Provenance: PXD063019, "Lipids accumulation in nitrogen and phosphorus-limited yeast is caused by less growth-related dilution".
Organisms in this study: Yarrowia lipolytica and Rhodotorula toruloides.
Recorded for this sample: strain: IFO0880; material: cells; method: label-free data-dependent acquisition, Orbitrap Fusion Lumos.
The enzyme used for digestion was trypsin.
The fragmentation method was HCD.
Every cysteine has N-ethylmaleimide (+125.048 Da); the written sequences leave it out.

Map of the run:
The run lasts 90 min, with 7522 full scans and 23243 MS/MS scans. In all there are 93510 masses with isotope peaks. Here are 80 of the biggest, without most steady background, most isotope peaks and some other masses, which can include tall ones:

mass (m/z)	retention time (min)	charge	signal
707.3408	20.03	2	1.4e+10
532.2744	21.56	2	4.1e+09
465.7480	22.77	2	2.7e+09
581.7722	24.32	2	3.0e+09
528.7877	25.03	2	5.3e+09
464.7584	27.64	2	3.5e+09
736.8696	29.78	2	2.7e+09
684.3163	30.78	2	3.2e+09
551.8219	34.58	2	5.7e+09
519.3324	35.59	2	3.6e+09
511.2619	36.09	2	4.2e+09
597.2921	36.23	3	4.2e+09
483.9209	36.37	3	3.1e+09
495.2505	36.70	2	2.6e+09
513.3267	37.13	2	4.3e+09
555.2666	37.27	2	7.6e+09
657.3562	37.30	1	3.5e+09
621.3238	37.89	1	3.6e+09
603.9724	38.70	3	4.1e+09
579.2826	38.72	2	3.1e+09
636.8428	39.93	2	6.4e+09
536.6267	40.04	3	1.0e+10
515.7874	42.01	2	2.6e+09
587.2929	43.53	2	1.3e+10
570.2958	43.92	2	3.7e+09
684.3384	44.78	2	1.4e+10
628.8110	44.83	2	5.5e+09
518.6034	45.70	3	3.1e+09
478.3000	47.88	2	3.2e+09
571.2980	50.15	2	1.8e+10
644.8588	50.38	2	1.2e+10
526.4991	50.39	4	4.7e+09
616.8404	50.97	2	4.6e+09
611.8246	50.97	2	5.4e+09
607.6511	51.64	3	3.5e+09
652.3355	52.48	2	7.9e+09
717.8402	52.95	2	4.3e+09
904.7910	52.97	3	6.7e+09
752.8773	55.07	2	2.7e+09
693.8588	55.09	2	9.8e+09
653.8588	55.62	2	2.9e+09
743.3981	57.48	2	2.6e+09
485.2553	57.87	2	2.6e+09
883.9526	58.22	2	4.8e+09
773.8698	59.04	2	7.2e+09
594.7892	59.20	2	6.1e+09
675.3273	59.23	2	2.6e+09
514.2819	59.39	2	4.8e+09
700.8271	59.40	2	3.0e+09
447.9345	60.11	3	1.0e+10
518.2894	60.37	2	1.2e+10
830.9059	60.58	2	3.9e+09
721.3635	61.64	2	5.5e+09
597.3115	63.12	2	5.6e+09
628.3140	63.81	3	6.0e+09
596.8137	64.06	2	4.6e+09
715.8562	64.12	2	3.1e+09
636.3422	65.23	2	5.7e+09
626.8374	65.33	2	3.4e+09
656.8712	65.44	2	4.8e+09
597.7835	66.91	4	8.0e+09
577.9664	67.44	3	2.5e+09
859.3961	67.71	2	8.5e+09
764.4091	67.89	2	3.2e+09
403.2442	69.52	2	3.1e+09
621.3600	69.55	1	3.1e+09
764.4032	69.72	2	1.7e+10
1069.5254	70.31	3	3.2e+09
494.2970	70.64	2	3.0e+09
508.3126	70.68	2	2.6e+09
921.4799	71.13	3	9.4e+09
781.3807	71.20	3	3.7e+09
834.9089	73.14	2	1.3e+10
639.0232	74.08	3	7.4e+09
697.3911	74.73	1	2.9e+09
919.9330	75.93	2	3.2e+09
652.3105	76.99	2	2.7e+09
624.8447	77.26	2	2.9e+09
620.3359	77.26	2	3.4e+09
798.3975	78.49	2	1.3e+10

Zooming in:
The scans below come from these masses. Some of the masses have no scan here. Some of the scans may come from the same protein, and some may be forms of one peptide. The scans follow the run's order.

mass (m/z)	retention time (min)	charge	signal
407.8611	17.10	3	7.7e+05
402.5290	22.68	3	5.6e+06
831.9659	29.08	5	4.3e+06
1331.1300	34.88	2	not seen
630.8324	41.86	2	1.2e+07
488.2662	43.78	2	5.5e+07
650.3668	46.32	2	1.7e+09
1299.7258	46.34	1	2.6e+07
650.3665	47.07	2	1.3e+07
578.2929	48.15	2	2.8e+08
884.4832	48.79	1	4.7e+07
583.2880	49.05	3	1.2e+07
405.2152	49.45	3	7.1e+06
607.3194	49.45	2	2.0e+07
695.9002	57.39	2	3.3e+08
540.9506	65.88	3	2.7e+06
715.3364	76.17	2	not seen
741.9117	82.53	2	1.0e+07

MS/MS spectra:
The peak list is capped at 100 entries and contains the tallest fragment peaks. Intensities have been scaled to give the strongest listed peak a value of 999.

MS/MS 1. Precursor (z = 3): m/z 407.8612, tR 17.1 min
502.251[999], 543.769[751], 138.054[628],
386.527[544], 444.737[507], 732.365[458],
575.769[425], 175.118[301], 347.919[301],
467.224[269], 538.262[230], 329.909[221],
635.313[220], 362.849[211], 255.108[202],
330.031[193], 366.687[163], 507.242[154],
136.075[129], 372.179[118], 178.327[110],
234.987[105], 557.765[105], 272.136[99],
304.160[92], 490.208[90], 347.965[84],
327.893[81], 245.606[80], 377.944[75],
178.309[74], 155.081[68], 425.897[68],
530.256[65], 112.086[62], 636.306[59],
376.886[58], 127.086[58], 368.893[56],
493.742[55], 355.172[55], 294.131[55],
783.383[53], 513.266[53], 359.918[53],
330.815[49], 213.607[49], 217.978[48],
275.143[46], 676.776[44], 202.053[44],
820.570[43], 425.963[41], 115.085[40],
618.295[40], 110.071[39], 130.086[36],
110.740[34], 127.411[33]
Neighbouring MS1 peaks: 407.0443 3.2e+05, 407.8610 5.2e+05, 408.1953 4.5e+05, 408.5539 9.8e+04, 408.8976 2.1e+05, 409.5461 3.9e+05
Annotated peaks: 175.118 is y1 +R; 304.160 is y2 +E; 467.224 is y3 +Y; 538.262 is y4 +A; 635.313 is y5 +P; 732.365 is y6 +P; 366.687 is y6(2+); 444.737 is y7(2+) +R; 502.251 is y8(2+) +D; 575.769 is y9(2+) +M[Oxidation]; 490.208 is b4; 245.606 is b4(2+); 294.131 is b5(2+) +P; 493.742 is y8-NH3(2+); 543.769 is y9-CH4SO(2+); 155.081 is b2-CH4SO; 386.527 is parent-CH4SO(3+); 272.136 is int(DR); 112.086 is imm(R-NH3); 136.075 is imm(Y)
Call: AM[Oxidation]DRPPAYER [99%]
Source protein: RHTO0S04e05006g1_1 (RHTO0S_04e05006g, A0A061AQJ2)

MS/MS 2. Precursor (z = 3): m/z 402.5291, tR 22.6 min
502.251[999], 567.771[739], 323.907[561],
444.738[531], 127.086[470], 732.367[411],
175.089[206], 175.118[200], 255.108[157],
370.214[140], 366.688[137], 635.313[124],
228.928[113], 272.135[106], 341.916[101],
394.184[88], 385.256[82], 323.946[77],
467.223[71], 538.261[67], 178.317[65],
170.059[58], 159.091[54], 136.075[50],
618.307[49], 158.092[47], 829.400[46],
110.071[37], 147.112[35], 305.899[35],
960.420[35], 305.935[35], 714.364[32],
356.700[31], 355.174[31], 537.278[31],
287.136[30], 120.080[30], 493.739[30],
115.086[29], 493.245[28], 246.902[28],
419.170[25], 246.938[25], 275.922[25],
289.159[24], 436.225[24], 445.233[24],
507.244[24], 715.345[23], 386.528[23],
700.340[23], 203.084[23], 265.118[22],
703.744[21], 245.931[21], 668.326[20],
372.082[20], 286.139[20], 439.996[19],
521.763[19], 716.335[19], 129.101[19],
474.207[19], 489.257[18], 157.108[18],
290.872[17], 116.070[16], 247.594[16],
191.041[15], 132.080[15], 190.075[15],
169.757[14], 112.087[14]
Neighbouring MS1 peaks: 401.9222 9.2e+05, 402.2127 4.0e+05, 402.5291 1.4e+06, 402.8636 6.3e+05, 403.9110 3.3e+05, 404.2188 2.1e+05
Relative to scan 1, the neutral mass is about 16.00 Da lighter. Shared peaks include scan 1's y1, y3, y4, y5, y6, y6(2+), y7(2+) and y8(2+). Moved by the same mass, divided by the ion's charge: that scan's b4 to 474.207, b5(2+) to 286.139, y9(2+) to 567.771.
Annotated peaks: 175.118 is y1 +R; 467.223 is y3 +YE; 538.261 is y4 +A; 635.313 is y5 +P; 732.367 is y6 +P; 366.688 is y6(2+); 444.738 is y7(2+) +R; 502.251 is y8(2+) +D; 567.771 is y9(2+) +M; 203.084 is b2 +AM; 474.207 is b4 +DR; 286.139 is b5(2+) +P; 157.108 is y1-H2O; 158.092 is y1-NH3; 287.136 is y2-NH3; 714.364 is y6-H2O; 715.345 is y6-NH3; 436.225 is y7-NH3(2+); 493.245 is y8-H2O(2+); 493.739 is y8-NH3(2+); 175.089 is a2; 272.135 is int(DR); 112.087 is imm(R-NH3); 136.075 is imm(Y)
Call: AMDRPPAYER [99%]
Source protein: RHTO0S04e05006g1_1 (RHTO0S_04e05006g, A0A061AQJ2)

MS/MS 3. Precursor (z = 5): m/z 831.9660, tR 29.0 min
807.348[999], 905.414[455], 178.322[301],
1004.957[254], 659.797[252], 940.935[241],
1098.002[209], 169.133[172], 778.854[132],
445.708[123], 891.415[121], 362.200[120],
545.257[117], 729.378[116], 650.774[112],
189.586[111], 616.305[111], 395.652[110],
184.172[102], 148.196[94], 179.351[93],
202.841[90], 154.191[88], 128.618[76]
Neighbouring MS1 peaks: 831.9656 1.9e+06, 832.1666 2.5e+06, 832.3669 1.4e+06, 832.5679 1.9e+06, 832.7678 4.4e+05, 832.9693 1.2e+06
Annotated peaks: nothing assigned
Call: none found

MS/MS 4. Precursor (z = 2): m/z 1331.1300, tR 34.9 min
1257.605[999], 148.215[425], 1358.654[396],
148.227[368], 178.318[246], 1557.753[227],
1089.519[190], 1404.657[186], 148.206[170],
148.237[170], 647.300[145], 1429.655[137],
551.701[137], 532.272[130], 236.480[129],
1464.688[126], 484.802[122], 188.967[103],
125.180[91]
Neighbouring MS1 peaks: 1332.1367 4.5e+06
Annotated peaks: 532.272 is y5; 647.300 is y6 +D; 1089.519 is y11; 1257.605 is y13 +PA; 1358.654 is y14 +T; 1557.753 is y17 +GAA; 1404.657 is b17
Call: IAASAGASSAETSGAATPATNGAVDGQEAK [60%]
Source protein: D-aminoacyl-tRNA deacylase (AAT19DRAFT_12619, A0A2T0AGQ5), if the peptide is right

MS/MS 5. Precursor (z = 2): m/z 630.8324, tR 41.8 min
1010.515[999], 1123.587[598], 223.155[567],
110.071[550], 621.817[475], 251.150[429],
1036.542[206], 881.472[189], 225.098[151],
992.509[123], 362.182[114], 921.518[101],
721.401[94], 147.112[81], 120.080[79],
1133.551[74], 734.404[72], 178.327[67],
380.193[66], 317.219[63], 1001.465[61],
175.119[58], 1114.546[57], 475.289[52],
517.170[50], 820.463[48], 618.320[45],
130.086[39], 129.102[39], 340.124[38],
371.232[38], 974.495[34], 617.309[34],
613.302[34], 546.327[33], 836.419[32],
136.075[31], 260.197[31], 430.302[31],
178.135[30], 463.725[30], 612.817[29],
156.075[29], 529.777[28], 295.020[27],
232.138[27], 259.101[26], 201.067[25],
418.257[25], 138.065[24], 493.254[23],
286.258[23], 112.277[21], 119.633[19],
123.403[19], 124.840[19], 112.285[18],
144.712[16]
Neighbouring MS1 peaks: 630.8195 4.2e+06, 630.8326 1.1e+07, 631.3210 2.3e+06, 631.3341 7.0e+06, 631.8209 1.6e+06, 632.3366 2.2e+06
Annotated peaks: 147.112 is y1 +K; 260.197 is y2 +L; 317.219 is y3 +G; 475.289 is y5 +GT; 546.327 is y6 +A; 734.404 is y8 +ST; 881.472 is y9 +F; 1010.515 is y10 +E; 1123.587 is y11 +I; 251.150 is b2 +HI; 380.193 is b3 +E; 1001.465 is b10; 1114.546 is b11 +L; 129.102 is y1-H2O; 130.086 is y1-NH3; 992.509 is y10-H2O; 362.182 is b3-H2O; 463.725 is b9-H2O(2+); 223.155 is a2; 621.817 is parent-H2O(2+); 110.071 is imm(H); 120.080 is imm(F)
Call: HIEFSTAGTGLK [99%]
Source protein: assimilatory sulfite reductase (NADPH) (AAT19DRAFT_10374, A0A2T0A0H7)

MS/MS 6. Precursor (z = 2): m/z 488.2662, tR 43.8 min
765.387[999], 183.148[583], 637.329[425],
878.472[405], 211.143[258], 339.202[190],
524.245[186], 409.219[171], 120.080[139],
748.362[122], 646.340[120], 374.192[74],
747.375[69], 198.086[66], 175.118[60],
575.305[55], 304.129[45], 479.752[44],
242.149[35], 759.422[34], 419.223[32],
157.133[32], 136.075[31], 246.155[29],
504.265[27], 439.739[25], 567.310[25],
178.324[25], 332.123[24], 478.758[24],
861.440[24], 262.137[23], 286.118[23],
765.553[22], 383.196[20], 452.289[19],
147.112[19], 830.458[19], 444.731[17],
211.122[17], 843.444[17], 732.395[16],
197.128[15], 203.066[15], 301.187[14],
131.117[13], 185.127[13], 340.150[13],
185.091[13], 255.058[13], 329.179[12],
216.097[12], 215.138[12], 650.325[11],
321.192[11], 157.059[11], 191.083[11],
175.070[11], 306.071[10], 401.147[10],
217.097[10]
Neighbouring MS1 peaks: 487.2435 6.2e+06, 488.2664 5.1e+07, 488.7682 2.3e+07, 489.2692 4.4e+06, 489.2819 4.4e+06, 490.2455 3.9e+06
Annotated peaks: 175.118 is y1 +R; 246.155 is y2 +A; 409.219 is y3 +Y; 524.245 is y4 +D; 637.329 is y5 +L; 765.387 is y6 +Q; 383.196 is y6(2+); 878.472 is y7 +L; 439.739 is y7(2+); 211.143 is b2 +PL; 339.202 is b3 +Q; 452.289 is b4 +L; 567.310 is b5 +D; 747.375 is y6-H2O; 748.362 is y6-NH3; 374.192 is y6-H2O(2+); 861.440 is y7-NH3; 321.192 is b3-H2O; 183.148 is a2; 479.752 is parent-NH3(2+); 242.149 is int(LQ); 136.075 is imm(Y)
Call: PLQLDYAR [99%]
Source protein: Uncharacterized protein (AAT19DRAFT_11571, A0A2S9ZVY6)

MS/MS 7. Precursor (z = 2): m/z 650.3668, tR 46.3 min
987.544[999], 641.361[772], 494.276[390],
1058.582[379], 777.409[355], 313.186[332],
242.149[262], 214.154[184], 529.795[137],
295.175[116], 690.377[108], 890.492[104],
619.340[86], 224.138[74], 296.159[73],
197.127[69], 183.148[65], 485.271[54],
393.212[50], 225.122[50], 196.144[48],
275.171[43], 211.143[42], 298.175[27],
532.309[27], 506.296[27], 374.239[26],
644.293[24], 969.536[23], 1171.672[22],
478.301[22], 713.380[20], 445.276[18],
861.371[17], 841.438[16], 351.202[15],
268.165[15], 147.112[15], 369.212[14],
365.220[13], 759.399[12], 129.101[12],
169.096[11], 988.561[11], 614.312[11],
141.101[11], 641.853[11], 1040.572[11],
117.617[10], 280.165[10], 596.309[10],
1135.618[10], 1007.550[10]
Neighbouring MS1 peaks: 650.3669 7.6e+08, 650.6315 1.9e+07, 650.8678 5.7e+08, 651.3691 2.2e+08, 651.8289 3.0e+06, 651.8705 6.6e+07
Annotated peaks: 147.112 is y1 +K; 275.171 is y3 +GA; 374.239 is y4 +V; 445.276 is y5 +A; 532.309 is y6 +S; 619.340 is y7 +S; 690.377 is y8 +A; 777.409 is y9 +S; 890.492 is y10 +L; 987.544 is y11 +P; 494.276 is y11(2+); 1058.582 is y12 +A; 529.795 is y12(2+); 1171.672 is y13 +L; 242.149 is b2 +QL; 313.186 is b3 +A; 129.101 is y1-H2O; 759.399 is y9-H2O; 969.536 is y11-H2O; 485.271 is y11-H2O(2+); 1040.572 is y12-H2O; 224.138 is b2-H2O; 225.122 is b2-NH3; 295.175 is b3-H2O; 296.159 is b3-NH3; 393.212 is b4-NH3; 506.296 is b5-NH3; 1007.550 is b11-H2O; 1135.618 is b13-H2O; 214.154 is a2; 641.361 is parent-H2O(2+); 641.853 is parent-NH3(2+); 141.101 is int(AP-CO); 169.096 is int(AP); 183.148 is int(PL-CO); 211.143 is int(PL); 280.165 is int(PLS-H2O); 298.175 is int(PLS); 369.212 is int(APLS)
Call: QLAPLSASSAVGAK [99%]
Source protein: assimilatory sulfite reductase (NADPH) (AAT19DRAFT_10374, A0A2T0A0H7)

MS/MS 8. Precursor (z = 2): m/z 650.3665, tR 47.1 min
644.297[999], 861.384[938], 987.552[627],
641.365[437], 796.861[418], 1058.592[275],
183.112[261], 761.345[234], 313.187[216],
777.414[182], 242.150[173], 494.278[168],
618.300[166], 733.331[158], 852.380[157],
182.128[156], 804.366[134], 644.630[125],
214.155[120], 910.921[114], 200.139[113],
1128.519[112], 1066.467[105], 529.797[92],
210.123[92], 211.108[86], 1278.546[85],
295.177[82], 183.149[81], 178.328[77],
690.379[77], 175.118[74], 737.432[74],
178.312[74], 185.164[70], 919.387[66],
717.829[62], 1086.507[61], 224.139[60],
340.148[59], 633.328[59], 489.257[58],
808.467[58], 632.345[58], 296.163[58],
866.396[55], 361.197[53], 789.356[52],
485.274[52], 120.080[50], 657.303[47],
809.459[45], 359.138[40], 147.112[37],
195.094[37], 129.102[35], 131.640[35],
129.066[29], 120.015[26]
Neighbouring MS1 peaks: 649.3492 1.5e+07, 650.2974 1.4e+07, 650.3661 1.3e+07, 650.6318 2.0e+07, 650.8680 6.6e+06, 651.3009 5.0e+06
The same precursor as scan 7. Recurring here: scan 7's b3, y1, y8, y9, y11, y11(2+), y12 and y12(2+).
Annotated peaks: 147.112 is y1 +K; 690.379 is y8; 777.414 is y9 +S; 987.552 is y11 +PL; 494.278 is y11(2+); 1058.592 is y12 +A; 529.797 is y12(2+); 242.150 is b2 +QL; 313.187 is b3 +A; 129.102 is y1-H2O; 200.139 is y2-H2O; 485.274 is y11-H2O(2+); 224.139 is b2-H2O; 295.177 is b3-H2O; 296.163 is b3-NH3; 214.155 is a2; 641.365 is parent-H2O(2+)
Call: QLAPLSASSAVGAK [90%]
Source protein: assimilatory sulfite reductase (NADPH) (AAT19DRAFT_10374, A0A2T0A0H7)

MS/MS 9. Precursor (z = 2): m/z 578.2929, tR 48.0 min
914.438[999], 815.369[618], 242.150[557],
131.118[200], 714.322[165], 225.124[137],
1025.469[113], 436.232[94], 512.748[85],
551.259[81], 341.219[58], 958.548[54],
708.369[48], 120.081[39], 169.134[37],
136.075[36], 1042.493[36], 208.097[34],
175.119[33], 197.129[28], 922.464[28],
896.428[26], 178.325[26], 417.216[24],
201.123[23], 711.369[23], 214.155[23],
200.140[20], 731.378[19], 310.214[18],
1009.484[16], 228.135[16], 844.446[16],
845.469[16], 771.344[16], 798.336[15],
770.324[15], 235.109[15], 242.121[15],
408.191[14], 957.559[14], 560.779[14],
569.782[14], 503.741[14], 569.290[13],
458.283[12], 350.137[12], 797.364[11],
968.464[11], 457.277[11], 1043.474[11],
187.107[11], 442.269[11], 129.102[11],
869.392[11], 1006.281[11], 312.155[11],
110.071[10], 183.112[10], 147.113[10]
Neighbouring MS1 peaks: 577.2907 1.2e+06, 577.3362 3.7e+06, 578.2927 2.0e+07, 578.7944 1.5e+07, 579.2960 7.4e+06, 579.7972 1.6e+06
Annotated peaks: 175.119 is y1 +R; 436.232 is y3 +NF; 551.259 is y4 +D; 714.322 is y5 +Y; 815.369 is y6 +T; 408.191 is y6(2+); 914.438 is y7 +V; 1042.493 is y8 +Q; 242.150 is b2 +LQ; 341.219 is b3 +V; 442.269 is b4 +T; 797.364 is y6-H2O; 798.336 is y6-NH3; 896.428 is y7-H2O; 1025.469 is y8-NH3; 512.748 is y8-H2O(2+); 225.124 is b2-NH3; 214.155 is a2; 569.290 is parent-H2O(2+); 569.782 is parent-NH3(2+); 183.112 is int(VT-H2O); 200.140 is int(QV-CO); 201.123 is int(VT); 228.135 is int(QV); 120.081 is imm(F); 136.075 is imm(Y)
Call: LQVTYDNFR [99%]
Source protein: assimilatory sulfite reductase (NADPH) (AAT19DRAFT_10374, A0A2T0A0H7)

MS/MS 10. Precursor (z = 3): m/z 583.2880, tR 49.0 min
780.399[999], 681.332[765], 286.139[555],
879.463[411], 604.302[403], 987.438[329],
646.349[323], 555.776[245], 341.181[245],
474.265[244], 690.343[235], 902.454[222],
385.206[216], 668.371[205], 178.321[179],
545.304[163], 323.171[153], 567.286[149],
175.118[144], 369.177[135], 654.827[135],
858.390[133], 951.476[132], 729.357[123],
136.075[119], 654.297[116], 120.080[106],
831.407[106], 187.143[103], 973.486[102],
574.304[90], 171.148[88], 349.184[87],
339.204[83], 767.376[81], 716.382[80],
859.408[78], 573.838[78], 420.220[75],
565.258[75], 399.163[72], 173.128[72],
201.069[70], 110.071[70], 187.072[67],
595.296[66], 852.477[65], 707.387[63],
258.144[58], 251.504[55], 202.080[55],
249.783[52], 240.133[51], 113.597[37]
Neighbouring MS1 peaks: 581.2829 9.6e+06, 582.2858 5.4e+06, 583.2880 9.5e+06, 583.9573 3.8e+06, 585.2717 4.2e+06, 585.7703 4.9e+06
Annotated peaks: 175.118 is y1 +R; 716.382 is y6; 831.407 is y7 +D; 902.454 is y8 +A; 973.486 is y9 +A; 555.776 is y10(2+) +H; 604.302 is y11(2+) +P; 654.827 is y12(2+) +T; 690.343 is y13(2+) +A; 369.177 is b4; 595.296 is y11-H2O(2+); 681.332 is y13-H2O(2+); 341.181 is a4; 240.133 is int(GSI-H2O); 258.144 is int(GSI); 110.071 is imm(H); 120.080 is imm(F)
Call: [Gln->pyro-Glu]-QGSIATPHAADGFISHR [99%]
Source protein: Chloride channel protein (FGENESH: predicted gene_6.310, A0A0K3CG23)

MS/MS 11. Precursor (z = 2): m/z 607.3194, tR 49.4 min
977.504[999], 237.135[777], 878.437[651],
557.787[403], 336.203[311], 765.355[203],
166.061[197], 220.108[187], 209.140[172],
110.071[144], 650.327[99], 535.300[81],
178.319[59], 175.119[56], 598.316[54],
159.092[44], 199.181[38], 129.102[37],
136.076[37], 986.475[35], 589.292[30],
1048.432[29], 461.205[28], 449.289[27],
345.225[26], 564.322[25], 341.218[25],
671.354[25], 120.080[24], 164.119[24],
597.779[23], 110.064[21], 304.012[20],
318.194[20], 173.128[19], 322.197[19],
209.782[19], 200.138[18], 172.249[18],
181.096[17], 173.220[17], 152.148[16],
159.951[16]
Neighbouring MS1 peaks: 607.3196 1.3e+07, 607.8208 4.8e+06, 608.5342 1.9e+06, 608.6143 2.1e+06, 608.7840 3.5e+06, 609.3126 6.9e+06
Annotated peaks: 175.119 is y1 +R; 535.300 is y4 +NVF; 650.327 is y5 +D; 765.355 is y6 +D; 878.437 is y7 +L; 977.504 is y8 +V; 557.787 is y9(2+) +H; 237.135 is b2 +VH; 336.203 is b3 +V; 449.289 is b4 +L; 318.194 is b3-H2O; 209.140 is a2; 598.316 is parent-H2O(2+); 110.071 is imm(H); 120.080 is imm(F)
Call: VHVLDDNVFR [99%]
Source protein: FGENESH: predicted gene_2.293 protein (FGENESH: predicted gene_2.293, A0A0K3C8R7)

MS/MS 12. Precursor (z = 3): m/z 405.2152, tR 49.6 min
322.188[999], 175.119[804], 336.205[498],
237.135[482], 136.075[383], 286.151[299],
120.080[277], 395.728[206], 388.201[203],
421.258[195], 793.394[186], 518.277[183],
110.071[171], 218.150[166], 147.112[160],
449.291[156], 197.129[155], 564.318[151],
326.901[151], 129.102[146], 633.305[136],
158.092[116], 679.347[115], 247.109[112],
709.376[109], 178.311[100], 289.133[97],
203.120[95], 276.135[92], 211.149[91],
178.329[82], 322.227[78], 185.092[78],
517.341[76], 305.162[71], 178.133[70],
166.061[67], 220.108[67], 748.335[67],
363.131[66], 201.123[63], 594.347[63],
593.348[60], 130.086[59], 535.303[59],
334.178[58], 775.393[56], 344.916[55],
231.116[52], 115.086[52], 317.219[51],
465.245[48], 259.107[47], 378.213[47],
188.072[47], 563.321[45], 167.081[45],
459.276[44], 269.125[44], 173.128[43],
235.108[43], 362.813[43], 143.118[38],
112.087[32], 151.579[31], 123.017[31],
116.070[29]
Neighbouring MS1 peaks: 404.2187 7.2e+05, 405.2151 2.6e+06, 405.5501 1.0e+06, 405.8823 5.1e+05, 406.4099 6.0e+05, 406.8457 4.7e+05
The same neutral mass as scan 11, in a different charge state and at about the same time. The peaks in common include scan 11's b2, b3, b4, y1 and y4.
Annotated peaks: 175.119 is y1 +R; 322.188 is y2 +F; 421.258 is y3 +V; 535.303 is y4 +N; 237.135 is b2 +VH; 336.205 is b3 +V; 449.291 is b4 +L; 564.318 is b5 +D; 679.347 is b6 +D; 793.394 is b7 +N; 158.092 is y1-NH3; 305.162 is y2-NH3; 518.277 is y4-NH3; 633.305 is y5-NH3; 748.335 is y6-NH3; 775.393 is b7-H2O; 465.245 is int(HVLD); 110.071 is imm(H); 112.087 is imm(R-NH3); 120.080 is imm(F)
Call: VHVLDDNVFR [99%]
Source protein: FGENESH: predicted gene_2.293 protein (FGENESH: predicted gene_2.293, A0A0K3C8R7)

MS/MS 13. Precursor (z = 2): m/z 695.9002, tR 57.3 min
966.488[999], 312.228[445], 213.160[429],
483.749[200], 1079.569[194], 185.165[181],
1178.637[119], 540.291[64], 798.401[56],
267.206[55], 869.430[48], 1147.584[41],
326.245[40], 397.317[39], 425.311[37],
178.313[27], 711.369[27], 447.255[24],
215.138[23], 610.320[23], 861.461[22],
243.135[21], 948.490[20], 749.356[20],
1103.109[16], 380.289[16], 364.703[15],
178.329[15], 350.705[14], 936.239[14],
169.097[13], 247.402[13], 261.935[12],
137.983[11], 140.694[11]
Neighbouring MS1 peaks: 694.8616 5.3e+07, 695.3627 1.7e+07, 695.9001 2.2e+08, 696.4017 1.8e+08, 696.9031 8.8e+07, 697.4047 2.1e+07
Annotated peaks: 447.255 is y5; 610.320 is y6 +Y; 711.369 is y7 +T; 798.401 is y8 +S; 869.430 is y9 +A; 966.488 is y10 +P; 483.749 is y10(2+); 1079.569 is y11 +L; 540.291 is y11(2+); 1178.637 is y12 +V; 213.160 is b2 +VL; 312.228 is b3 +V; 425.311 is b4 +L; 948.490 is y10-H2O; 185.165 is a2; 397.317 is a4; 169.097 is int(PA); 326.245 is int(LVL)
Call: VLVLPASTYSAAAK [99%]
Source protein: assimilatory sulfite reductase (NADPH) (AAT19DRAFT_10374, A0A2T0A0H7)

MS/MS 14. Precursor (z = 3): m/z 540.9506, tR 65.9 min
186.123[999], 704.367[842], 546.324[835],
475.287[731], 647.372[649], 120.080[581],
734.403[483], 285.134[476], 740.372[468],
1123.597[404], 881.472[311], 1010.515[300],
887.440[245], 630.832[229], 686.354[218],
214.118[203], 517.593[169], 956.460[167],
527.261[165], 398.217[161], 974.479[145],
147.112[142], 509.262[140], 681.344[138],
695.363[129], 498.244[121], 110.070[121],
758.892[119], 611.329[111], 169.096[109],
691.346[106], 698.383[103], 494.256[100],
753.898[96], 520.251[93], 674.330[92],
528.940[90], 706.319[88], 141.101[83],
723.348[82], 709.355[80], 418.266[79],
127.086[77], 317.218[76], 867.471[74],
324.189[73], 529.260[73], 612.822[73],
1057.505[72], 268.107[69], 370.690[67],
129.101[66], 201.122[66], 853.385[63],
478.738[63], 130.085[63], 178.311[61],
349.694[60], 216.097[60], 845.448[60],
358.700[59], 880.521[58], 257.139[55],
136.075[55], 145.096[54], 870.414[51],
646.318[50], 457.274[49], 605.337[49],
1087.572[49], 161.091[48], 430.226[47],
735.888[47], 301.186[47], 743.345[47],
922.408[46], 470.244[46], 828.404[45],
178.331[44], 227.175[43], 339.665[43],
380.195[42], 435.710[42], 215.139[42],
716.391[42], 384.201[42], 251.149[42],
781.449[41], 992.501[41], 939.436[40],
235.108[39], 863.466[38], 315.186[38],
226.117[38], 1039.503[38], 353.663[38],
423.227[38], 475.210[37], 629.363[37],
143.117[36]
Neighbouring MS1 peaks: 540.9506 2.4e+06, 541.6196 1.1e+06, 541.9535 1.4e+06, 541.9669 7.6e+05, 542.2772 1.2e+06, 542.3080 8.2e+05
Compared with scan 5, the neutral mass is about 360.18 Da heavier. Recurring here: that scan's y1, y3, y5, y6, y8, y9, y10 and y11. Shifted by that mass: scan 5's b2 to 611.329 (b5 here), b3 to 740.372 (b6 here).
Annotated peaks: 147.112 is y1 +K; 317.218 is y3 +GL; 418.266 is y4 +T; 475.287 is y5 +G; 546.324 is y6 +A; 647.372 is y7 +T; 324.189 is y7(2+); 734.403 is y8 +S; 881.472 is y9 +F; 1010.515 is y10 +E; 1123.597 is y11 +I; 630.832 is y12(2+) +H; 704.367 is y13(2+) +F; 753.898 is y14(2+) +V; 214.118 is b2 +NV; 498.244 is b4 +FH; 611.329 is b5 +I; 740.372 is b6 +E; 370.690 is b6(2+); 887.440 is b7 +F; 974.479 is b8 +S; 129.101 is y1-H2O; 130.085 is y1-NH3; 201.122 is y4-NH3(2+); 457.274 is y5-H2O; 629.363 is y7-H2O; 315.186 is y7-H2O(2+); 716.391 is y8-H2O; 358.700 is y8-H2O(2+); 863.466 is y9-H2O; 992.501 is y10-H2O; 695.363 is y13-H2O(2+); 723.348 is b6-NH3; 870.414 is b7-NH3; 435.710 is b7-NH3(2+); 956.460 is b8-H2O; 478.738 is b8-H2O(2+); 1057.505 is b9-H2O; 529.260 is b9-H2O(2+); 186.123 is a2; 216.097 is int(GTG); 235.108 is int(FS); 251.149 is int(HI); 257.139 is int(FH-CO); 285.134 is int(FH); 380.195 is int(HIE); 384.201 is int(VFH); 398.217 is int(FHI); 527.261 is int(FHIE); 110.070 is imm(H); 120.080 is imm(F)
Call: NVFHIEFSTAGTGLK [99%]
Source protein: assimilatory sulfite reductase (NADPH) (AAT19DRAFT_10374, A0A2T0A0H7)

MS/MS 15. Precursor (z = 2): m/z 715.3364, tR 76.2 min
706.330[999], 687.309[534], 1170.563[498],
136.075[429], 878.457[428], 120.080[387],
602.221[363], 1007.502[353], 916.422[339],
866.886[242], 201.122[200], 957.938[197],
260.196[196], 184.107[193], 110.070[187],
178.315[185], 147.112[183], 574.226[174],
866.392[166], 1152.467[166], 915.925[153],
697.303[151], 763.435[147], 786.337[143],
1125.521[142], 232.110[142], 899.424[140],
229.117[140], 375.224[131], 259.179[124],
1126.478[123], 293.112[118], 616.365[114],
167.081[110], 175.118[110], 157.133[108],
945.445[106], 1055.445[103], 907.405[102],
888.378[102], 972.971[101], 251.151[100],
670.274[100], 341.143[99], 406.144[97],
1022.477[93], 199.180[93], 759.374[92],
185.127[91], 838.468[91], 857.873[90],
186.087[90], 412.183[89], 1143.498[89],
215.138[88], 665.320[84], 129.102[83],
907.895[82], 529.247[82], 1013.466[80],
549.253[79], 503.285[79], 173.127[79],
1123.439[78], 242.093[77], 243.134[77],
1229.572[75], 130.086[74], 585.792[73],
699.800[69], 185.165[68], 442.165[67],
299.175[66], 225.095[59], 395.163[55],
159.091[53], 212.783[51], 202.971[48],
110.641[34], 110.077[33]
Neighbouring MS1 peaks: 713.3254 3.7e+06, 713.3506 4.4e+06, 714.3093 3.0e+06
Annotated peaks: 147.112 is y1 +K; 260.196 is y2 +L; 375.224 is y3 +D; 503.285 is y4 +Q; 616.365 is y5 +L; 763.435 is y6 +F; 878.457 is y7 +D; 1007.502 is y8 +E; 1170.563 is y9 +Y; 585.792 is y9(2+); 1055.445 is b8; 129.102 is y1-H2O; 130.086 is y1-NH3; 242.093 is b2-H2O; 406.144 is b3-NH3; 1152.467 is b9-H2O; 232.110 is a2; 706.330 is parent-H2O(2+); 120.080 is imm(F); 136.075 is imm(Y)
Call: QMYEDFLQDLK [99%]
Source protein: D-aminoacyl-tRNA deacylase (AAT19DRAFT_12619, A0A2T0AGQ5)

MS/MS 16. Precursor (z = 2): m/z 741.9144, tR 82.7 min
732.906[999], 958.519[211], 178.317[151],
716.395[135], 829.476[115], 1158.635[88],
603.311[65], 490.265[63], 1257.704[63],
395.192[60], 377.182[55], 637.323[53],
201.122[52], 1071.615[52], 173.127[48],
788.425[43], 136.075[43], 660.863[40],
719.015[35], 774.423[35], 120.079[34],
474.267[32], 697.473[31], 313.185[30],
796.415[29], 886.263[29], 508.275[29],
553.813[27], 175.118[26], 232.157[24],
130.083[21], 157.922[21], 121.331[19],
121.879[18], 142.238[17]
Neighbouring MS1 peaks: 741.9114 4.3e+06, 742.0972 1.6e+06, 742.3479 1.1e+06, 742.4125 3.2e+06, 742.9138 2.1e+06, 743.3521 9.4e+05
Annotated peaks: 175.118 is y1 +R; 474.267 is y4 +AVE; 603.311 is y5 +E; 716.395 is y6 +L; 829.476 is y7 +L; 958.519 is y8 +E; 1071.615 is y9 +L; 1158.635 is y10 +S; 1257.704 is y11 +V; 395.192 is b4-NH3; 508.275 is b5-NH3; 637.323 is b6-NH3; 732.906 is parent-H2O(2+); 173.127 is int(SL-CO); 201.122 is int(SL)
Call: QPVSLELLEAVER [99%]
Source protein: BY PROTMAP: gi|472587890|gb|EMS25386.1| transcriptional regulator Ngg1 [Rhodosporidium toruloides NP11] gi|647401606|emb|CDR47968.1| RHTO0S15e04324g1_1 [Rhodosporidium toruloides] (FGENESH: predicted gene_7.360, A0A0K3CEG7)

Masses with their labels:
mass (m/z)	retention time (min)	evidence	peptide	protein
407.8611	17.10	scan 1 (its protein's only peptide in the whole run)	AM[Oxidation]DRPPAYER	RHTO0S04e05006g1_1 (A0A061AQJ2) (rests on one peptide)
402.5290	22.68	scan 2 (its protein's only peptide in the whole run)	AMDRPPAYER	RHTO0S04e05006g1_1 (A0A061AQJ2) (rests on one peptide)
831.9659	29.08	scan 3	not assigned	-
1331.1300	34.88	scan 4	IAASAGASSAETSGAATPATNGAVDGQEAK (uncertain)	D-aminoacyl-tRNA deacylase (A0A2T0AGQ5), if the peptide is right
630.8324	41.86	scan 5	HIEFSTAGTGLK	assimilatory sulfite reductase (NADPH) (A0A2T0A0H7)
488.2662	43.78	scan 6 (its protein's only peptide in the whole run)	PLQLDYAR	Uncharacterized protein (A0A2S9ZVY6) (rests on one peptide)
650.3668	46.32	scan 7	QLAPLSASSAVGAK	assimilatory sulfite reductase (NADPH) (A0A2T0A0H7)
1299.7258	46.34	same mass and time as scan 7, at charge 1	QLAPLSASSAVGAK	assimilatory sulfite reductase (NADPH) (A0A2T0A0H7)
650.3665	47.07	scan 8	QLAPLSASSAVGAK	assimilatory sulfite reductase (NADPH) (A0A2T0A0H7)
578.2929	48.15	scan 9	LQVTYDNFR	assimilatory sulfite reductase (NADPH) (A0A2T0A0H7)
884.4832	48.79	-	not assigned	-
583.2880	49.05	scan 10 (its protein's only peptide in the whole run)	[Gln->pyro-Glu]-QGSIATPHAADGFISHR	Chloride channel protein (A0A0K3CG23) (rests on one peptide)
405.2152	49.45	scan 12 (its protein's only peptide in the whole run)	VHVLDDNVFR	FGENESH: predicted gene_2.293 protein (A0A0K3C8R7) (rests on one peptide)
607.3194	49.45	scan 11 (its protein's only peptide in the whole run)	VHVLDDNVFR	FGENESH: predicted gene_2.293 protein (A0A0K3C8R7) (rests on one peptide)
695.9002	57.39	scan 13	VLVLPASTYSAAAK	assimilatory sulfite reductase (NADPH) (A0A2T0A0H7)
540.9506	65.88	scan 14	NVFHIEFSTAGTGLK	assimilatory sulfite reductase (NADPH) (A0A2T0A0H7)
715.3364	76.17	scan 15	QMYEDFLQDLK	D-aminoacyl-tRNA deacylase (A0A2T0AGQ5)
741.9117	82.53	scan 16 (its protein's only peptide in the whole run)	QPVSLELLEAVER	BY PROTMAP: gi|472587890|gb|EMS25386.1| transcriptional regulator Ngg1 [Rhodosporidium toruloides NP11] gi|647401606|emb|CDR47968.1| RHTO0S15e04324g1_1 [Rhodosporidium toruloides] (A0A0K3CEG7) (rests on one peptide)

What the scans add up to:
- Scans 5, 7, 8, 9, 13 and 14: 5 peptides of assimilatory sulfite reductase (NADPH) (AAT19DRAFT_10374, A0A2T0A0H7). These scans cover residues 240-253, 278-291, 436-444 and 718-732 of its 1427 residues.